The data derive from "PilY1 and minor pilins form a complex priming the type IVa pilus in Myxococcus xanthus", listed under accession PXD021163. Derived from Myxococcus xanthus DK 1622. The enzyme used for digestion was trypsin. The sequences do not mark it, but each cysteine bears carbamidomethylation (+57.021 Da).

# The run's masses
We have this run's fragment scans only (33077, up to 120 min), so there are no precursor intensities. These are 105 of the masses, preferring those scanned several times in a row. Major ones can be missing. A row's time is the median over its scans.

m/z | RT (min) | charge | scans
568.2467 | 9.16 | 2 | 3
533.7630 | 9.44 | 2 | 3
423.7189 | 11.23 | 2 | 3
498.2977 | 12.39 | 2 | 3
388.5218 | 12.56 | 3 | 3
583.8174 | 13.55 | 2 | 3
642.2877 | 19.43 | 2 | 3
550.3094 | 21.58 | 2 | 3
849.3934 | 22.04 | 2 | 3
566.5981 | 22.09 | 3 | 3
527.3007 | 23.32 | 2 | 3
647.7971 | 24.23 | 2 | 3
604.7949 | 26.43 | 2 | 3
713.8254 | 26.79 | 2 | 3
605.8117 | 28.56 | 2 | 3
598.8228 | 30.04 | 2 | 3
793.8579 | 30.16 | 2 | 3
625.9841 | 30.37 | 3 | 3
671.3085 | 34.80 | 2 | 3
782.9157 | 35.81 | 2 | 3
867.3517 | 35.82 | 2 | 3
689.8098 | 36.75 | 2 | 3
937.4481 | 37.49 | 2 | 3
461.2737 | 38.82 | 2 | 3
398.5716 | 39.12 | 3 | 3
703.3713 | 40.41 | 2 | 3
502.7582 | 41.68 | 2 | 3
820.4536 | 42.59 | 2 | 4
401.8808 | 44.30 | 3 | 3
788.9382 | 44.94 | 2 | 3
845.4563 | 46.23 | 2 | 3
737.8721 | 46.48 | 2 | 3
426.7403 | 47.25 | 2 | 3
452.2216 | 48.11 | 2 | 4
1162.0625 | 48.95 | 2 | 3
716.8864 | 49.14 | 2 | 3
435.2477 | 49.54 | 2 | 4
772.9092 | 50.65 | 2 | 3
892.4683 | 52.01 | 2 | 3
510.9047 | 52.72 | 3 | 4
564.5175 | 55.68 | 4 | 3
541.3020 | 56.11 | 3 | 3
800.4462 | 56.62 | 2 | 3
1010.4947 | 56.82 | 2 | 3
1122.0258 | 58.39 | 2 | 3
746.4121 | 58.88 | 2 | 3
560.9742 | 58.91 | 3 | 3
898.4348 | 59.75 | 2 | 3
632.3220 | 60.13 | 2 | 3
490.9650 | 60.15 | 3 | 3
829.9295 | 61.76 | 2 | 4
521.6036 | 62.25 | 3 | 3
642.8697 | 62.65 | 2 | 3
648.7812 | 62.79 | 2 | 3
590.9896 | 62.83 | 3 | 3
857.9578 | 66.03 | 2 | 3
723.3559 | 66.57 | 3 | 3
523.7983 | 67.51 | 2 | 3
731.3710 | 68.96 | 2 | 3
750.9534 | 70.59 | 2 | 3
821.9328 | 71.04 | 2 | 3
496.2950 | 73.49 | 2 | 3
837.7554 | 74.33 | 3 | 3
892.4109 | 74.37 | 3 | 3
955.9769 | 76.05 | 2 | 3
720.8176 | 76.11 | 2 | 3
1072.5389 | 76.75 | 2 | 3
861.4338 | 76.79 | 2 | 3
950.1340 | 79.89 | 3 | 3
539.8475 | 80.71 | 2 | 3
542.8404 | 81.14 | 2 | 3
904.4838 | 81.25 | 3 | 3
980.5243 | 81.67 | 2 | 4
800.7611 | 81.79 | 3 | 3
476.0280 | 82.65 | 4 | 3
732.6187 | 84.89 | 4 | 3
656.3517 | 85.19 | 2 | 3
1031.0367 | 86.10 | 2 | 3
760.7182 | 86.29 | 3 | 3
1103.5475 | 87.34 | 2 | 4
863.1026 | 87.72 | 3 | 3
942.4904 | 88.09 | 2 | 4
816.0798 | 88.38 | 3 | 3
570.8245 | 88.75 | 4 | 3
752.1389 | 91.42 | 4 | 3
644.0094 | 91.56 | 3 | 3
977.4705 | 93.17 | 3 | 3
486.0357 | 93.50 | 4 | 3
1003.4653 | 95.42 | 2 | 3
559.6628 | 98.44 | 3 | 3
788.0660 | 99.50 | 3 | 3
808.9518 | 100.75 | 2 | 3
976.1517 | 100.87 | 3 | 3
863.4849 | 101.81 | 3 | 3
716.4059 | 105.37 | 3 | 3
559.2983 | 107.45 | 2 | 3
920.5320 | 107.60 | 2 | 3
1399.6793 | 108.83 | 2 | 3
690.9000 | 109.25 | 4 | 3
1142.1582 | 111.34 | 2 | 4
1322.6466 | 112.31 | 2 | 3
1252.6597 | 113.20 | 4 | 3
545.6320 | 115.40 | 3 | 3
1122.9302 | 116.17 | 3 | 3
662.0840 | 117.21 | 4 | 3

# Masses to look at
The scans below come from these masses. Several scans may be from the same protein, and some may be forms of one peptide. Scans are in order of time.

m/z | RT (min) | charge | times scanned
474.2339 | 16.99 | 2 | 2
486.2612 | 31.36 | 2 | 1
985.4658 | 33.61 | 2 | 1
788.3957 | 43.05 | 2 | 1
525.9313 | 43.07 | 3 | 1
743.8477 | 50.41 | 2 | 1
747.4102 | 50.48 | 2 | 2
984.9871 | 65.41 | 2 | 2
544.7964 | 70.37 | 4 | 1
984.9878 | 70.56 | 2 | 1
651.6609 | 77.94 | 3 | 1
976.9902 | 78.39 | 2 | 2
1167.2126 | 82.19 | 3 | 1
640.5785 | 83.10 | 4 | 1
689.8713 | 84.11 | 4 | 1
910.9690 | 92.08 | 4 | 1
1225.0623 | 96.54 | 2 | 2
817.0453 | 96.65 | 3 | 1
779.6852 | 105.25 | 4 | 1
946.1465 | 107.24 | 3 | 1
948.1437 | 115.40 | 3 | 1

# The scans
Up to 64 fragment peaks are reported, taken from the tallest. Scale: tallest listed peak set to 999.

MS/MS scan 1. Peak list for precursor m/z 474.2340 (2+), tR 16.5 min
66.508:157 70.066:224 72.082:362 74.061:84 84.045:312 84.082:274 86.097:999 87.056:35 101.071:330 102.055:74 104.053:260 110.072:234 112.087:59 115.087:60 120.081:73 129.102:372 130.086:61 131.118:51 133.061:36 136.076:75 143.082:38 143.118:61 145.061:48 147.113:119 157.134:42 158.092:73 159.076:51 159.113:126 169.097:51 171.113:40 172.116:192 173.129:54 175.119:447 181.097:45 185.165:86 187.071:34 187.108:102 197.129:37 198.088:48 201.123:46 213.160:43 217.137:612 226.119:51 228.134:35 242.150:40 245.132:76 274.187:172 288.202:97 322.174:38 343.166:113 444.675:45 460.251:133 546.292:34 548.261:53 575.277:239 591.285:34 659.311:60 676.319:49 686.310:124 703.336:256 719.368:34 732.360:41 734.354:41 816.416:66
Top hit: MLQDGEVR
Confidence in the match: 99%
Protein: Sigma-54 dependent DNA-binding response regulator (MXAN_5853, Q1D033)
Assignments: {"72.08": "imm V", "84.05": "imm E-H2O", "86.10": "imm L/I", "101.07": "imm Q", "102.06": "imm E", "104.05": "imm M", "112.09": "imm R-NH3", "158.09": "y1-NH3", "159.08": "internal GE-CO", "175.12": "y1", "187.07": "internal GE", "217.14": "a2", "242.15": "internal LQ", "245.13": "b2", "274.19": "y2", "343.17": "y6-H2O++", "460.25": "y4", "575.28": "y5", "686.31": "y6-NH3", "703.34": "y6", "816.42": "y7"}

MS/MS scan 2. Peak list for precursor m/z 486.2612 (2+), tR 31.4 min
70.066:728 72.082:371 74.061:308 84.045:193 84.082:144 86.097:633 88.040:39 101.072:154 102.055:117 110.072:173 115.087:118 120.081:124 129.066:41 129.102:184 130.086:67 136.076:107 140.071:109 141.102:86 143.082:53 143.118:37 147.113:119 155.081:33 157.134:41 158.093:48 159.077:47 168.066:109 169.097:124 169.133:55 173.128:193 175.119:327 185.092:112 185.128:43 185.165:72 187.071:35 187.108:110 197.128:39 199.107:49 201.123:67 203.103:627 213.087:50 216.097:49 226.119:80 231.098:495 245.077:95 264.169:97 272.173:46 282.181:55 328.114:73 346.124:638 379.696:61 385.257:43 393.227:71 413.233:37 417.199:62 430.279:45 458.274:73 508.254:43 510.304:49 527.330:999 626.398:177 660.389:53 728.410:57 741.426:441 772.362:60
Top hit: TEDVPALAR
Confidence in the match: 99%
Protein: Sigma-54 dependent DNA-binding response regulator (MXAN_5853, Q1D033)
Assignments: {"70.07": "imm P", "72.08": "imm V", "74.06": "a1", "84.05": "imm E-H2O", "86.10": "imm L/I", "88.04": "imm D", "102.06": "imm E", "141.10": "internal PA-CO", "157.13": "internal AL-CO", "158.09": "y1-NH3", "169.10": "internal PA", "169.13": "internal VP-CO", "175.12": "y1", "185.13": "internal AL", "197.13": "internal VP", "203.10": "a2", "213.09": "b2-H2O", "231.10": "b2", "245.08": "internal ED", "264.17": "y5++", "282.18": "internal PAL", "328.11": "b3-H2O", "346.12": "b3", "430.28": "y4", "510.30": "y5-NH3", "527.33": "y5", "626.40": "y6", "741.43": "y7"}

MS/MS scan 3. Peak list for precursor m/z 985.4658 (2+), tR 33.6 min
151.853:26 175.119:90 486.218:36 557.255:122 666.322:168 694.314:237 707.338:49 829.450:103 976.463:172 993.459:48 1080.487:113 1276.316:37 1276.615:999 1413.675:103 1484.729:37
Top hit: EVEQAHPVSGMVGNSAAMR
Confidence in the match: 90%
Protein: Sigma-54 dependent DNA-binding response regulator (MXAN_5853, Q1D033)
Assignments: {"175.12": "y1", "486.22": "b4", "557.26": "b5", "666.32": "a6", "694.31": "b6", "707.34": "y14++", "976.46": "precursor-H2O++", "993.46": "y10", "1080.49": "y11", "1276.62": "y13", "1413.68": "y14"}

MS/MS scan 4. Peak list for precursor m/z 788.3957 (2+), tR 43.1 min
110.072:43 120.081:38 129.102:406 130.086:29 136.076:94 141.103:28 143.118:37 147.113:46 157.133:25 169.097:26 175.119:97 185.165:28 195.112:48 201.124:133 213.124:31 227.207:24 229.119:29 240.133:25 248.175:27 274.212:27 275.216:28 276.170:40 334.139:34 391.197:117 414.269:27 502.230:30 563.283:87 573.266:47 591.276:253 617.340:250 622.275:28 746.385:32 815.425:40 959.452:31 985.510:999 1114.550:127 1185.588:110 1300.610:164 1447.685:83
Top hit: KFDAEPAAEPFTPR
Confidence in the match: 99%
Protein: Bacillithiol biosynthesis deacetylase BshB1 (MXAN_6194, Q1CZ48)
Assignments: {"120.08": "imm F", "141.10": "internal PA-CO", "169.10": "internal PA", "175.12": "y1", "240.13": "internal PAA", "248.18": "a2", "276.17": "b2", "334.14": "internal FDA", "391.20": "b3", "563.28": "a5", "573.27": "b5-H2O", "591.28": "b5", "617.34": "y5", "746.39": "y6", "959.45": "b9", "985.51": "y9", "1114.55": "y10", "1185.59": "y11", "1300.61": "y12", "1447.69": "y13"}

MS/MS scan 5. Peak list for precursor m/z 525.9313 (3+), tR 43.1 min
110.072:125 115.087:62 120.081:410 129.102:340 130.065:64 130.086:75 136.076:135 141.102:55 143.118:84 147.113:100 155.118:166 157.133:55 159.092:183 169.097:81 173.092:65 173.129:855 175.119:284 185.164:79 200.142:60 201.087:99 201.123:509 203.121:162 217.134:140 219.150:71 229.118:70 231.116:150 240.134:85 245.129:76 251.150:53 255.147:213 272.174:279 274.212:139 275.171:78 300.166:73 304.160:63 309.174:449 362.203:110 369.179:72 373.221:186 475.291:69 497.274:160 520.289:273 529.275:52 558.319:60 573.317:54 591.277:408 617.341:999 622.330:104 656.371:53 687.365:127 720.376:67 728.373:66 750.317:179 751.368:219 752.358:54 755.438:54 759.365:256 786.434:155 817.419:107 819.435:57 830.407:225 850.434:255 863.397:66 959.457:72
The same neutral mass as scan 4, in a different charge state and at about the same time. The peaks in common include scan 4's b5, b9, y1 and y5.
Top hit: KFDAEPAAEPFTPR
Confidence in the match: 99%
Protein: Bacillithiol biosynthesis deacetylase BshB1 (MXAN_6194, Q1CZ48)
Assignments: {"120.08": "imm F", "141.10": "internal PA-CO", "169.10": "internal PA", "173.09": "internal AE-CO", "175.12": "y1", "201.09": "internal AE", "217.13": "internal PF-CO", "240.13": "internal PAA", "245.13": "internal PF", "255.15": "y2-NH3", "272.17": "y2", "300.17": "y5-H2O++", "309.17": "y5++", "369.18": "internal AEPA", "373.22": "y3", "520.29": "y4", "591.28": "b5", "617.34": "y5", "728.37": "y6-H2O", "759.37": "b7", "817.42": "y7", "830.41": "b8", "959.46": "b9"}
Another precursor seems to contribute: SLVEM[Oxidation]LSAGK/2 at m/z 525.78, with y1 147.11, b2 201.12, y3 275.17, y4 362.20, y5 475.29, y7 751.37, y8 850.43

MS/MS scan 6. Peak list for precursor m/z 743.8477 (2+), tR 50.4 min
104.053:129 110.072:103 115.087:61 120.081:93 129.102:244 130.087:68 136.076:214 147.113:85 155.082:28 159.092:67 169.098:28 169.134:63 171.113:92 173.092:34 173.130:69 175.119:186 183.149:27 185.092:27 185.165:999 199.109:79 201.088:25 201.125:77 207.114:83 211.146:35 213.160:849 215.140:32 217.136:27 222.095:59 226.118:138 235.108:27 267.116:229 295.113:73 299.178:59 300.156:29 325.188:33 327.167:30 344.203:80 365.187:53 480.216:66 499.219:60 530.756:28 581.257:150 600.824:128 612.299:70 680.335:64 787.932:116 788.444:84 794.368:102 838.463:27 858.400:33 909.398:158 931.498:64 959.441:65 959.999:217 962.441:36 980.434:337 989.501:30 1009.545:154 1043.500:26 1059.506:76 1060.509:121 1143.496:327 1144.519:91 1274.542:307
Top hit: VIMYADNVTDSMK
Confidence in the match: 99%
Protein: UvrABC system protein B (uvrB, Q1D922)
Assignments: {"104.05": "imm M", "129.10": "y1-H2O", "130.09": "y1-NH3", "136.08": "imm Y", "147.11": "y1", "173.13": "internal VT-CO", "185.17": "a2", "201.13": "internal VT", "207.11": "internal YA-CO", "213.16": "b2", "235.11": "internal YA", "267.12": "internal MY-CO", "295.11": "internal MY", "344.20": "b3", "365.19": "y3", "480.22": "y4", "581.26": "y5", "680.34": "y6", "794.37": "y7", "909.40": "y8", "962.44": "y9-H2O", "980.43": "y9", "1143.50": "y10", "1274.54": "y11"}

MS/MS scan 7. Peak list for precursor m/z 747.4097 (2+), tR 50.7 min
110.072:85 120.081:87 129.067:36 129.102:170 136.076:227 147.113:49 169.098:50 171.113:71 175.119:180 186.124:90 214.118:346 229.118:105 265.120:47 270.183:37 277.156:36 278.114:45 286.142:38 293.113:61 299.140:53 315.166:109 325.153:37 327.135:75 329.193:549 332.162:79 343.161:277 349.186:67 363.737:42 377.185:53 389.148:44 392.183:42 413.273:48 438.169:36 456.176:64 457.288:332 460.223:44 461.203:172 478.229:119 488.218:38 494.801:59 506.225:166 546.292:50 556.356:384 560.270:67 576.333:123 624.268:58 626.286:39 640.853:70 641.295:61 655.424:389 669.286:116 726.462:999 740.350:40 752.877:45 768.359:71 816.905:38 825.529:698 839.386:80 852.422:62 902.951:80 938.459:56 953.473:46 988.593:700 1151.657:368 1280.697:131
Top hit: GGVEYYVAVVKPGR
Confidence in the match: 99%
Protein: Large ribosomal subunit protein uL16 (rplP, Q1D768)
Assignments: {"136.08": "imm Y", "171.11": "internal VA", "175.12": "y1", "186.12": "a3", "214.12": "b3", "229.12": "internal VE", "265.12": "internal EY-CO", "270.18": "internal VAV", "293.11": "internal EY", "299.14": "internal YY-CO", "315.17": "a4", "325.15": "b4-H2O", "327.14": "internal YY", "329.19": "y3", "343.16": "b4", "363.74": "y7++", "392.18": "internal VEY", "413.27": "y8++", "438.17": "internal EYY-H2O", "456.18": "internal EYY", "457.29": "y4", "478.23": "a5", "488.22": "b5-H2O", "494.80": "y9++", "506.23": "b5", "556.36": "y5", "576.33": "y10++", "640.85": "y11++", "641.30": "a6", "655.42": "y6", "669.29": "b6", "726.46": "y7", "768.36": "b7", "825.53": "y8", "839.39": "b8", "938.46": "b9", "988.59": "y9", "1151.66": "y10", "1280.70": "y11"}

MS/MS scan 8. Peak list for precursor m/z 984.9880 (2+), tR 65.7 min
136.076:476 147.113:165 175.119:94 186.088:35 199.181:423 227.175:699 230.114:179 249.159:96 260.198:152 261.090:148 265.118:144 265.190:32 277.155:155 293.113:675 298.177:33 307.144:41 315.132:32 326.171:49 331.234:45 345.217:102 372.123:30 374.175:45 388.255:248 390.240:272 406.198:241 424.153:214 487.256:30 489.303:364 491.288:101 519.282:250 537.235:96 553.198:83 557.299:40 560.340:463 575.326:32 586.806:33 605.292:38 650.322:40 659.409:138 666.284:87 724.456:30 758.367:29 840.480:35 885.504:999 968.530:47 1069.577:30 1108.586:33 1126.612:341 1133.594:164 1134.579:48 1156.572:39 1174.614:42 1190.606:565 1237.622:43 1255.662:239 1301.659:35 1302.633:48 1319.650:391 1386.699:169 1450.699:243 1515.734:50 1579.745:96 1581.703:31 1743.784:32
Top hit: ILYEMEGM[Oxidation]TPEVATGALK
Confidence in the match: 99%
Protein: Large ribosomal subunit protein uL16 (rplP, Q1D768)
Assignments: {"136.08": "imm Y", "147.11": "y1", "199.18": "a2", "227.18": "b2", "230.11": "internal ATG", "249.16": "internal LY-CO", "260.20": "y2", "261.09": "internal EM", "265.12": "internal YE-CO", "277.16": "internal LY", "293.11": "internal YE", "326.17": "internal PEV", "331.23": "y3", "388.26": "y4", "390.24": "b3", "406.20": "internal LYE", "424.15": "internal YEM", "489.30": "y5", "491.29": "a4", "519.28": "b4", "537.24": "internal LYEM", "553.20": "internal YEME", "560.34": "y6", "586.81": "y12-H2O++", "650.32": "b5", "659.41": "y7", "885.50": "y9", "1126.61": "y12-CH4SO", "1133.59": "y11", "1190.61": "y12", "1302.63": "y13-NH3", "1319.65": "y13", "1386.70": "y14-CH4SO", "1450.70": "y14", "1515.73": "y15-CH4SO", "1579.75": "y15", "1581.70": "b14"}

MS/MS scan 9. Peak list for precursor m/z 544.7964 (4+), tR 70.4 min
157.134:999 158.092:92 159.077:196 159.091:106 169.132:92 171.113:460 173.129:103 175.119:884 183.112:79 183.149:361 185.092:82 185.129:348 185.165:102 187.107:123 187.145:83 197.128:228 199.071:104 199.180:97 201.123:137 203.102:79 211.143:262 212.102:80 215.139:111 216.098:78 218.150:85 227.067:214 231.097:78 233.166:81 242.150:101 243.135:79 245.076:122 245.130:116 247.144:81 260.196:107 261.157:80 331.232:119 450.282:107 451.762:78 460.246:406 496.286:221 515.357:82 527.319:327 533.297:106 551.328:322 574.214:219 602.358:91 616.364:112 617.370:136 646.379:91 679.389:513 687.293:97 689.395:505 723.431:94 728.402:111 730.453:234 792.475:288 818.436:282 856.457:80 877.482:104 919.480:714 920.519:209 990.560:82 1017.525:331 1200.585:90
Top hit: AIQTIRDELSEQLQTFKR
Confidence in the match: 99%
Protein: UvrABC system protein B (uvrB, Q1D922)
Assignments: {"157.13": "a2", "158.09": "y1-NH3", "175.12": "y1", "185.13": "b2", "450.28": "y3", "451.76": "y7-H2O++", "460.25": "y11+++", "527.32": "b5", "551.33": "y4", "679.39": "y5", "792.48": "y6"}

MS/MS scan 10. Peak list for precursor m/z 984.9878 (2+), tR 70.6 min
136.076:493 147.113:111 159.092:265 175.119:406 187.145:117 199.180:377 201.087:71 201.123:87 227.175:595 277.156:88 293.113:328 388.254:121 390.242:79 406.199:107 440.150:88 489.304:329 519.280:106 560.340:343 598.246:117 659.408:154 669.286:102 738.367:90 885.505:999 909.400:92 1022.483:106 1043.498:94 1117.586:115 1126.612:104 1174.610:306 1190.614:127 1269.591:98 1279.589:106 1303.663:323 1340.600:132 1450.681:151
The same precursor as scan 8, but 5 min later. A modification may sit on another residue here, which would move the fragments between the two sites. Recurring here: scan 8's b4, y1, y4, y5, y6, y7, y9 and y14.
Top hit: ILYEM[Oxidation]EGMTPEVATGALK
Confidence in the match: 98%
Protein: Large ribosomal subunit protein uL16 (rplP, Q1D768)
Assignments: {"136.08": "imm Y", "147.11": "y1", "199.18": "a2", "227.18": "b2", "277.16": "internal LY", "293.11": "internal YE", "388.25": "y4", "390.24": "b3", "406.20": "internal LYE", "440.15": "internal YEM[Oxidation]", "489.30": "y5", "519.28": "b4", "560.34": "y6", "659.41": "y7", "885.51": "y9", "1117.59": "y11", "1174.61": "y12", "1303.66": "y13", "1450.68": "y14"}

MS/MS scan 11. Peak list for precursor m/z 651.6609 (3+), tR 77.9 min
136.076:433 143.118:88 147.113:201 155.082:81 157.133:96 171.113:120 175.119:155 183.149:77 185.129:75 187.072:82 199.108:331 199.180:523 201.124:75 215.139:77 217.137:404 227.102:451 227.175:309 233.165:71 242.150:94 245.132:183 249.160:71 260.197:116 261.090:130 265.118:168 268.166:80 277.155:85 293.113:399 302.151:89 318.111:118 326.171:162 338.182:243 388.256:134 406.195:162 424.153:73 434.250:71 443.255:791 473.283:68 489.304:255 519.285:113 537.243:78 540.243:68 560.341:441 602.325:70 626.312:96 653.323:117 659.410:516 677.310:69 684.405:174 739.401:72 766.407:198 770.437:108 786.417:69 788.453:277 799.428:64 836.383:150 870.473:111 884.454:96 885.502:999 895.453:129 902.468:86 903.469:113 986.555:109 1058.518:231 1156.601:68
Relative to scan 10, the neutral mass is about 16.00 Da lighter. The peaks in common include scan 10's b2, b4, y1, y4, y5, y6, y7 and y9.
Top hit: ILYEMEGMTPEVATGALK
Confidence in the match: 99%
Protein: Large ribosomal subunit protein uL16 (rplP, Q1D768)
Assignments: {"136.08": "imm Y", "143.12": "internal VA-CO", "147.11": "y1", "157.13": "internal AL-CO", "171.11": "internal VA", "185.13": "internal AL", "187.07": "internal EG", "199.11": "internal TP", "199.18": "a2", "227.10": "internal PE", "227.18": "b2", "242.15": "internal GAL", "249.16": "internal LY-CO", "260.20": "y2", "261.09": "internal EM", "265.12": "internal YE-CO", "277.16": "internal LY", "293.11": "internal YE", "318.11": "internal MEG", "326.17": "internal PEV", "388.26": "y4", "406.20": "internal LYE", "424.15": "internal YEM", "434.25": "y9-H2O++", "443.26": "y9++", "489.30": "y5", "519.29": "b4", "560.34": "y6", "659.41": "y7", "770.44": "y8-H2O", "788.45": "y8", "836.38": "b7", "885.50": "y9", "986.56": "y10", "1156.60": "y12-H2O"}

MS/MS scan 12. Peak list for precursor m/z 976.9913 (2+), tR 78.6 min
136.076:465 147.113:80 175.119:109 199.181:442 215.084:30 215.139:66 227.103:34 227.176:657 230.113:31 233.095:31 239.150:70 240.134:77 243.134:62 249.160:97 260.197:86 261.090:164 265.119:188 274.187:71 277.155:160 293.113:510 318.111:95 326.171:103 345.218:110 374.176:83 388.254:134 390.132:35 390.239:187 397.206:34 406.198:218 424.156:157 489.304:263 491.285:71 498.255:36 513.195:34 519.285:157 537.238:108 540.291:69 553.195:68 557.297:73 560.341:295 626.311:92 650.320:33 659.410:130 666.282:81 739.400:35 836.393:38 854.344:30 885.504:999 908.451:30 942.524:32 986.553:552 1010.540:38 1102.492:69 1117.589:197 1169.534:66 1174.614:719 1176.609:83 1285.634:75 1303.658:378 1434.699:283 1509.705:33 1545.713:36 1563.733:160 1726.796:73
The same neutral mass as scan 11, in a different charge state. Recurring here: that scan's y1, y2, y4, y5, y6, y7, y9 and y10.
Top hit: ILYEMEGMTPEVATGALK
Confidence in the match: 99%
Protein: Large ribosomal subunit protein uL16 (rplP, Q1D768)
Assignments: {"136.08": "imm Y", "147.11": "y1", "199.18": "a2", "215.08": "internal MT-H2O", "227.10": "internal PE", "227.18": "b2", "230.11": "internal ATG", "233.10": "internal MT", "249.16": "internal LY-CO", "260.20": "y2", "261.09": "internal EM", "265.12": "internal YE-CO", "277.16": "internal LY", "293.11": "internal YE", "318.11": "internal MEG", "326.17": "internal PEV", "388.25": "y4", "390.13": "internal EME", "390.24": "b3", "397.21": "internal PEVA", "406.20": "internal LYE", "424.16": "internal YEM", "489.30": "y5", "491.29": "a4", "498.26": "internal PEVAT", "519.29": "b4", "537.24": "internal LYEM", "553.20": "internal YEME", "560.34": "y6", "650.32": "b5", "659.41": "y7", "836.39": "b7", "885.50": "y9", "986.55": "y10", "1117.59": "y11", "1174.61": "y12", "1303.66": "y13", "1434.70": "y14", "1563.73": "y15", "1726.80": "y16"}

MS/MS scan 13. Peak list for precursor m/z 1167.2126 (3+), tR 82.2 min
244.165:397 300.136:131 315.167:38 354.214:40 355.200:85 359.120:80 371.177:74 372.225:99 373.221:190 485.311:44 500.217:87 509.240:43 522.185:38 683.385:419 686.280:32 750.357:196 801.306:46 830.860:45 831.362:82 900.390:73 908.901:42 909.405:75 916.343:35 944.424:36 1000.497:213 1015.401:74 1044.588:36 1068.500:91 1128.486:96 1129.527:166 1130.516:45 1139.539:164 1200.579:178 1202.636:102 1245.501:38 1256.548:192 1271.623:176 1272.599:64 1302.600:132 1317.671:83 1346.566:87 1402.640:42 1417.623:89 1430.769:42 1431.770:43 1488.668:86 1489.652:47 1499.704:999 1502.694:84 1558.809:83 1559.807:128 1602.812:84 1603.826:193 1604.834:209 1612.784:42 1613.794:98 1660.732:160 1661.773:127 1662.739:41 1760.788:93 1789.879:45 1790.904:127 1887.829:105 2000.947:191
Top hit: SNITDLSEHAAYDAGDVGALPMAAEGEDDVLQPK
Confidence in the match: 99%
Protein: UvrABC system protein B (uvrB, Q1D922)
Assignments: {"244.17": "y2", "300.14": "internal PMA", "315.17": "b3", "354.21": "y3-H2O", "355.20": "y3-NH3", "359.12": "internal DAGD", "371.18": "internal PMAA", "372.23": "y3", "485.31": "y4", "500.22": "internal PMAAE", "750.36": "y14++", "830.86": "b16++", "831.36": "b16++ isotope", "900.39": "b18-NH3++", "908.90": "b18++", "909.41": "b18++ isotope", "944.42": "b19++", "1000.50": "y9", "1068.50": "b10", "1129.53": "y10", "1139.54": "b11", "1200.58": "y11", "1271.62": "y12", "1302.60": "b12", "1402.64": "y13", "1417.62": "b13", "1488.67": "b14", "1499.70": "y14", "1612.78": "y15", "1660.73": "b16", "1887.83": "b19", "2000.95": "b20"}

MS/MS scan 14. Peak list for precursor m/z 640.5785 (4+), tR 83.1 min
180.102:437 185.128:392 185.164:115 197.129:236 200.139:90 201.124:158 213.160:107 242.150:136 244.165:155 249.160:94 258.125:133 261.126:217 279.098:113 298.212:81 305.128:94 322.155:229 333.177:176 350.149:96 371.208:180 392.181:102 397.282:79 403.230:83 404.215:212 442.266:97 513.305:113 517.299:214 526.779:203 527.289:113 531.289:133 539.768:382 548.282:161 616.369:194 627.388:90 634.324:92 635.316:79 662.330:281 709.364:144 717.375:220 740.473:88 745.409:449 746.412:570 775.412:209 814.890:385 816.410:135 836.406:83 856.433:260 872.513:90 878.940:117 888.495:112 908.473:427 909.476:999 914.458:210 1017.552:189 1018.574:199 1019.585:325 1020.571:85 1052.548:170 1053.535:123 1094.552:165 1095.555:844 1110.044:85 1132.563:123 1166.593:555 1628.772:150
Top hit: LGAVDYIAKPFDHDELLMQVER
Confidence in the match: 99%
Protein: Sigma-54 dependent DNA-binding response regulator (MXAN_5853, Q1D033)
Assignments: {"242.15": "b3", "403.23": "y3", "531.29": "y4", "635.32": "y10++", "662.33": "y5", "775.41": "y6", "814.89": "y13++", "836.41": "b15++", "878.94": "y14++", "888.50": "y7", "914.46": "y15++", "1110.04": "y18++", "1132.56": "y9", "1628.77": "y13"}
Another precursor seems to contribute: IAWYEVLAGEK/2 at m/z 639.84, with b2 185.13, y3 333.18, b3 371.21, y4 404.22, y5 517.30, y6 616.37, y7 745.41, y8 908.47, y9 1094.55

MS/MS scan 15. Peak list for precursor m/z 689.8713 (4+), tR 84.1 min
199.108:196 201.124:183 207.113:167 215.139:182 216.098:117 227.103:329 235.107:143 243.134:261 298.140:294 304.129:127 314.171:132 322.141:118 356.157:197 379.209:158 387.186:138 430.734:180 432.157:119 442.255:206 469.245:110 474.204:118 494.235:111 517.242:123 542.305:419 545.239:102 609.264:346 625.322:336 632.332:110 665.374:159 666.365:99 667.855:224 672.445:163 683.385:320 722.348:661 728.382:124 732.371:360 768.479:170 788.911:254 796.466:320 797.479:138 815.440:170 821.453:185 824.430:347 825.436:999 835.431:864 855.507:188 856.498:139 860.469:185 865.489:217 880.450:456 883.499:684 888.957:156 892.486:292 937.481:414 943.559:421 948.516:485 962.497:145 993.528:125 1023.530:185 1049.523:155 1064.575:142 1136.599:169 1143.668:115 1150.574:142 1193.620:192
Top hit: LGRPTASLSPEALEALTSHPWPGNVR
Confidence in the match: 45%
Other possibilities: IGRPTASLSPEALEALTSHPWPGNVR (45%)
Mass alone cannot separate the I and L versions.
Protein: Sigma-54 dependent DNA-binding response regulator (MXAN_5853, Q1D033)
Assignments for the leading candidate: {"199.11": "internal PT", "201.12": "internal SL", "215.14": "internal LT", "227.10": "internal PE", "243.13": "internal LE", "298.14": "internal PEA", "314.17": "internal EAL", "442.26": "b9++", "542.31": "y5", "625.32": "y17+++", "632.33": "y11++", "665.37": "b7-H2O", "667.86": "y12++", "683.39": "b7", "728.38": "y6", "732.37": "y13++", "788.91": "y14++", "796.47": "b8", "824.43": "y15++", "825.44": "y7", "855.51": "a9", "865.49": "b9-H2O", "880.45": "y16-NH3++", "883.50": "b9", "888.96": "y16++", "937.48": "y17++", "962.50": "y8", "1049.52": "y9", "1150.57": "y10"}

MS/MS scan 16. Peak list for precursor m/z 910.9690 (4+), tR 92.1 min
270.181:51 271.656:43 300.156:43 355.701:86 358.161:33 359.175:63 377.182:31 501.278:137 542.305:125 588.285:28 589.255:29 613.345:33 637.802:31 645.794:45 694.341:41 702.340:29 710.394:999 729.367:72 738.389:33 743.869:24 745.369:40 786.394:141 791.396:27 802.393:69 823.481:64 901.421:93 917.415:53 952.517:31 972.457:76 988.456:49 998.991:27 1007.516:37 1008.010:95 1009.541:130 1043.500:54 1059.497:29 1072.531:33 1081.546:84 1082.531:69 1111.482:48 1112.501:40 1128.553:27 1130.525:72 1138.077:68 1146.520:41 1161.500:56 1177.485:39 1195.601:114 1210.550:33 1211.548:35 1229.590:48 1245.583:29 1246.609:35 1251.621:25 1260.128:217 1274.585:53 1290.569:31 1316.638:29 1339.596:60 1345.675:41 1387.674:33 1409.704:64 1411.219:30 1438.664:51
Top hit: GAFTGAQAAHPGLVEAAHGGTLFLDEIGELPAPAQAR
Confidence in the match: 90%
Protein: Sigma-54 dependent DNA-binding response regulator (MXAN_5853, Q1D033)
Assignments: {"270.18": "internal GLV", "271.66": "y5++", "300.16": "internal VEA", "355.70": "y7++", "358.16": "internal LDE", "359.18": "b4-H2O", "377.18": "b4", "542.31": "y5", "613.35": "y6", "710.39": "y7", "823.48": "y8", "952.52": "y9", "998.99": "b22-H2O++", "1008.01": "b22++", "1009.54": "y10", "1072.53": "b23-H2O++", "1081.55": "b23++", "1138.08": "b24++", "1195.60": "b25++", "1251.62": "b26-NH3++", "1260.13": "b26++", "1409.70": "b29++"}

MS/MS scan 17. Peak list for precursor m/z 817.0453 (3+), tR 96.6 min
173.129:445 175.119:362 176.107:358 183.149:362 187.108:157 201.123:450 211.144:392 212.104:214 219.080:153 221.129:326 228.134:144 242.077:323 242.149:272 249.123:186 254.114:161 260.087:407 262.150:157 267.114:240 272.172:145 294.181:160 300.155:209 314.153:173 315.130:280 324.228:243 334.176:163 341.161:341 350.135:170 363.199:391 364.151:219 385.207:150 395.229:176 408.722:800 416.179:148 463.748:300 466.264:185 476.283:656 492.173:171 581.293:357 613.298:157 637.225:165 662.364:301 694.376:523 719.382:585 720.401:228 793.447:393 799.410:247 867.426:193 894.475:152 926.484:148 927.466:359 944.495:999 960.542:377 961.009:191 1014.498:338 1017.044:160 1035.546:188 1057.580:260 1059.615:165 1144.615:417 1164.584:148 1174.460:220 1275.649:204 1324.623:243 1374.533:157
Top hit: GSDMTYGEYGLMSLQPGWITSR
Confidence in the match: 99%
Protein: Large ribosomal subunit protein uL16 (rplP, Q1D768)
Assignments: {"173.13": "internal SL-CO", "175.12": "y1", "201.12": "internal SL", "219.08": "internal MS", "242.08": "b3-H2O", "242.15": "internal LQ", "260.09": "b3", "262.15": "y2", "334.18": "internal YGL", "341.16": "internal PGW", "350.14": "internal YGE", "363.20": "y3", "408.72": "y7++", "463.75": "y8-H2O++", "476.28": "y4", "492.17": "b5", "637.23": "b6-H2O", "662.36": "y5", "719.38": "y6", "799.41": "y7-NH3", "926.48": "y8-H2O", "927.47": "y8-NH3", "944.50": "y8", "1057.58": "y9", "1144.62": "y10", "1174.46": "b11", "1275.65": "y11", "1374.53": "b13-H2O"}

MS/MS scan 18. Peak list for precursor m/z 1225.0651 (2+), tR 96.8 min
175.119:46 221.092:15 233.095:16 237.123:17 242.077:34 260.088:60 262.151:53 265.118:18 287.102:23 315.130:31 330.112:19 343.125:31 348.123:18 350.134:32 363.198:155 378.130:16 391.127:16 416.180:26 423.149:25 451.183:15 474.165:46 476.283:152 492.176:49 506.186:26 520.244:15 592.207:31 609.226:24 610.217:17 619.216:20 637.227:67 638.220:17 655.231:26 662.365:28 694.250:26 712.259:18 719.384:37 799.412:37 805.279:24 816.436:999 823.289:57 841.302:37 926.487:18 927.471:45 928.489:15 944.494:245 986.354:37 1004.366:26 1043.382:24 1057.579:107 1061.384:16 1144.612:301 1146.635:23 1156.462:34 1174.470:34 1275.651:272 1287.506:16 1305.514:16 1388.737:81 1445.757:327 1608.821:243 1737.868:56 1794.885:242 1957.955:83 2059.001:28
Same neutral mass as scan 17, at another charge and at about the same time. Shared peaks include scan 17's y3, y4, y5, y6, y8, y9, y10 and y11.
Top hit: GSDMTYGEYGLMSLQPGWITSR
Confidence in the match: 99%
Protein: Large ribosomal subunit protein uL16 (rplP, Q1D768)
Assignments: {"175.12": "y1", "221.09": "internal YG", "233.10": "internal MT", "237.12": "internal TY-CO", "242.08": "b3-H2O", "260.09": "b3", "262.15": "y2", "265.12": "internal TY", "330.11": "internal DMT-H2O", "348.12": "internal DMT", "350.13": "internal YGE", "363.20": "y3", "391.13": "b4", "451.18": "internal TYGE", "474.17": "b5-H2O", "476.28": "y4", "492.18": "b5", "637.23": "b6-H2O", "662.37": "y5", "694.25": "b7-H2O", "712.26": "b7", "719.38": "y6", "799.41": "y7-NH3", "816.44": "y7", "823.29": "b8-H2O", "841.30": "b8", "926.49": "y8-H2O", "927.47": "y8-NH3", "944.49": "y8", "986.35": "b9-H2O", "1004.37": "b9", "1043.38": "b10-H2O", "1057.58": "y9", "1061.38": "b10", "1144.61": "y10", "1156.46": "b11-H2O", "1174.47": "b11", "1275.65": "y11", "1287.51": "b12-H2O", "1305.51": "b12", "1388.74": "y12", "1445.76": "y13", "1608.82": "y14", "1737.87": "y15", "1794.89": "y16", "1957.96": "y17", "2059.00": "y18"}

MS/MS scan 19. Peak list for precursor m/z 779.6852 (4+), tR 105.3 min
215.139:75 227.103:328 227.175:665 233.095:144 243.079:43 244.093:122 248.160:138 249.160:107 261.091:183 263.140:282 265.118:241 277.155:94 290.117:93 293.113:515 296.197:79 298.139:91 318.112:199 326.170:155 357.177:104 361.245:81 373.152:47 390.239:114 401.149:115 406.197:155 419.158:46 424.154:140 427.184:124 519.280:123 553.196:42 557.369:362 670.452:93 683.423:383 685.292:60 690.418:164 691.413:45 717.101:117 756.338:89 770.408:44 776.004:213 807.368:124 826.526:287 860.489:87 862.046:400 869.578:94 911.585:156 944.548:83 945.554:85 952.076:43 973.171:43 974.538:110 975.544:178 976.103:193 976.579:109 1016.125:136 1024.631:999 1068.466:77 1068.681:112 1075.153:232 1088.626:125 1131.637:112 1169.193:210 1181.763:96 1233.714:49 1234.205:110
Against scan 12, this peptide measures about 1162.74 Da heavier. Shared peaks include scan 12's b2, b3 and b4.
Top hit: ILYEMEGMTPEVATGALKLAQAKLPVLTK
Confidence in the match: 99%
Protein: Large ribosomal subunit protein uL16 (rplP, Q1D768)
Assignments: {"215.14": "internal LT", "227.10": "internal PE", "227.18": "b2", "233.10": "internal MT", "243.08": "internal EM-H2O", "248.16": "y2", "249.16": "internal LY-CO", "261.09": "internal EM", "265.12": "internal YE-CO", "277.16": "internal LY", "290.12": "internal GMT", "293.11": "internal YE", "318.11": "internal MEG", "326.17": "internal PEV", "361.25": "y3", "390.24": "b3", "406.20": "internal LYE", "419.16": "internal EGMT", "424.15": "internal YEM", "519.28": "b4", "553.20": "internal YEME", "557.37": "y5", "670.45": "y6", "683.42": "y20+++", "717.10": "y21+++", "776.00": "y15++", "826.53": "y16++", "862.05": "y17++", "869.58": "y8", "911.59": "y18++", "976.10": "y19++", "1016.13": "y20-NH3++", "1024.63": "y20++", "1068.47": "b9", "1068.68": "y10", "1075.15": "y21++", "1169.19": "y23++", "1181.76": "y11", "1233.71": "y24++"}

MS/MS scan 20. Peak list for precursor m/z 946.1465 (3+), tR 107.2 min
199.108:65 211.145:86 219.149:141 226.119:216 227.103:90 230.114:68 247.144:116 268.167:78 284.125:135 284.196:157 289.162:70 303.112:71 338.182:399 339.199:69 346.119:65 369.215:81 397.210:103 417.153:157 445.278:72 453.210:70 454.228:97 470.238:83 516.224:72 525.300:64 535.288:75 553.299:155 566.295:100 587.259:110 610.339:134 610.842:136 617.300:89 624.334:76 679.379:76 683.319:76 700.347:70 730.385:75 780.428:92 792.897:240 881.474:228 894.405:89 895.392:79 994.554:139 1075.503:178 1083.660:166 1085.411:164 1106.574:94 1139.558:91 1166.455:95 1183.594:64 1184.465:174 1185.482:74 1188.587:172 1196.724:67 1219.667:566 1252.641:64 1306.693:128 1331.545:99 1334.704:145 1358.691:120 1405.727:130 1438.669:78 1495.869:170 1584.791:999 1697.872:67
Top hit: ADGPLVAVNCAAIPEGLLESELFGHEK
Confidence in the match: 90%
Protein: Sigma-54 dependent DNA-binding response regulator (MXAN_5853, Q1D033)
Assignments: {"268.17": "internal GPL", "284.13": "internal PEG", "284.20": "internal LVA", "303.11": "internal CAA", "346.12": "internal NCA", "397.21": "internal IPEG", "417.15": "internal NCAA", "453.21": "y4-NH3", "454.23": "b5", "470.24": "y4", "525.30": "a6", "535.29": "b6-H2O", "553.30": "b6", "617.30": "y5", "624.33": "b7", "730.39": "y6", "792.90": "y14++", "1075.50": "y9", "1139.56": "b12", "1183.59": "y22-NH3++", "1188.59": "y10", "1252.64": "b13", "1358.69": "y12", "1584.79": "y14", "1697.87": "y15"}

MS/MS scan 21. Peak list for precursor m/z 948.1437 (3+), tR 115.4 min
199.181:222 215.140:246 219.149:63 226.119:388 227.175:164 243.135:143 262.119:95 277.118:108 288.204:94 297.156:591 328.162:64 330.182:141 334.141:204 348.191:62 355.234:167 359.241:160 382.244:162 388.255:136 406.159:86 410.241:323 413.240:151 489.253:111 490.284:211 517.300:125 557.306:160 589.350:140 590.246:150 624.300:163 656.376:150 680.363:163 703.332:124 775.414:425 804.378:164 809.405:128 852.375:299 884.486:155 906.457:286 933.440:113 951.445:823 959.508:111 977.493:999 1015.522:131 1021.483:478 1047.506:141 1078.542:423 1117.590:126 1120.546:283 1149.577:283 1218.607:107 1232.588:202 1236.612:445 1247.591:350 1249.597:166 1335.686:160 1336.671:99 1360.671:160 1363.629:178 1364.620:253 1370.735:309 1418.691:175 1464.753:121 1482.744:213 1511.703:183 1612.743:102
Top hit: FGEFEELVPQAIFVSATPAEYELQK
Confidence in the match: 99%
Protein: UvrABC system protein B (uvrB, Q1D922)
Assignments: {"297.16": "internal PQA", "334.14": "b3", "388.26": "y3", "406.16": "internal EFE", "410.24": "internal PQAI", "489.25": "y8++", "517.30": "y4", "557.31": "internal PQAIF", "590.25": "internal PAEYE", "656.38": "internal PQAIFV", "680.36": "y5", "703.33": "internal PAEYEL", "809.41": "y6", "852.38": "b7", "933.44": "b8-H2O", "951.45": "b8", "977.49": "y8", "1078.54": "y9", "1149.58": "y10", "1218.61": "y11-H2O", "1236.61": "y11", "1247.59": "b11", "1335.69": "y12", "1360.67": "b12", "1464.75": "y13-H2O", "1482.74": "y13"}
Another precursor seems to contribute: LIQAQSTAAMLTTFNEVDMGEVMALR/3 at m/z 947.47, with b2 227.18, y2 288.20, b3 355.23, y3 359.24, y4 490.28, y5 589.35, y7 775.41, b9 884.49, y8 906.46, b10 1015.52, y9 1021.48, y10 1120.55, y11 1249.60, y12 1363.63

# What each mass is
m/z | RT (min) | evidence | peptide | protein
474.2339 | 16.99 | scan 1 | MLQDGEVR | Sigma-54 dependent DNA-binding response regulator (Q1D033)
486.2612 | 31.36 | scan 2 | TEDVPALAR | Sigma-54 dependent DNA-binding response regulator (Q1D033)
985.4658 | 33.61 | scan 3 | EVEQAHPVSGMVGNSAAMR | Sigma-54 dependent DNA-binding response regulator (Q1D033)
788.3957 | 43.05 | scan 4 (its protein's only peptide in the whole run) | KFDAEPAAEPFTPR | Bacillithiol biosynthesis deacetylase BshB1 (Q1CZ48) (rests on one peptide)
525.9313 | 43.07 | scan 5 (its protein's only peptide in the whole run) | KFDAEPAAEPFTPR | Bacillithiol biosynthesis deacetylase BshB1 (Q1CZ48) (rests on one peptide)
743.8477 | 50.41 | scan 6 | VIMYADNVTDSMK | uvrB
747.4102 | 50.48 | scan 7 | GGVEYYVAVVKPGR | rplP
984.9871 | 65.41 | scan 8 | ILYEMEGM[Oxidation]TPEVATGALK | rplP
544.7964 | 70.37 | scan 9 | AIQTIRDELSEQLQTFKR | uvrB
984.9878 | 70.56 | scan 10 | ILYEM[Oxidation]EGMTPEVATGALK | rplP
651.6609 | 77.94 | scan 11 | ILYEMEGMTPEVATGALK | rplP
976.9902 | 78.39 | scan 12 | ILYEMEGMTPEVATGALK | rplP
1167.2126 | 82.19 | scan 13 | SNITDLSEHAAYDAGDVGALPMAAEGEDDVLQPK | uvrB
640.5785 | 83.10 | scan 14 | LGAVDYIAKPFDHDELLMQVER | Sigma-54 dependent DNA-binding response regulator (Q1D033)
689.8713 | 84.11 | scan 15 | LGRPTASLSPEALEALTSHPWPGNVR (I or L uncertain) | Sigma-54 dependent DNA-binding response regulator (Q1D033)
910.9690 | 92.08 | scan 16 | GAFTGAQAAHPGLVEAAHGGTLFLDEIGELPAPAQAR | Sigma-54 dependent DNA-binding response regulator (Q1D033)
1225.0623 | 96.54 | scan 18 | GSDMTYGEYGLMSLQPGWITSR | rplP
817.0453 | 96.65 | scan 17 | GSDMTYGEYGLMSLQPGWITSR | rplP
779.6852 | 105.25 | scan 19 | ILYEMEGMTPEVATGALKLAQAKLPVLTK | rplP
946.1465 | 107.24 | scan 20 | ADGPLVAVNCAAIPEGLLESELFGHEK | Sigma-54 dependent DNA-binding response regulator (Q1D033)
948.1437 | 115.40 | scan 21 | FGEFEELVPQAIFVSATPAEYELQK | uvrB

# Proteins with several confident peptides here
- Scans 1, 2, 3, 14, 15, 16 and 20: 7 peptides of Sigma-54 dependent DNA-binding response regulator (MXAN_5853, Q1D033). These scans cover residues 90-111, 128-146, 186-249, 253-260, 313-321 and 331-356 of its 460 residues.
- Scans 6, 9, 13 and 21: 4 peptides of UvrABC system protein B (uvrB, Q1D922). These scans cover residues 258-275, 378-402, 549-561 and 590-623 of its 704 residues.
- Scans 7, 8, 10, 11, 12, 17, 18 and 19: 4 peptides of Large ribosomal subunit protein uL16 (rplP, Q1D768). These scans cover residues 24-45 and 88-130 of its 139 residues.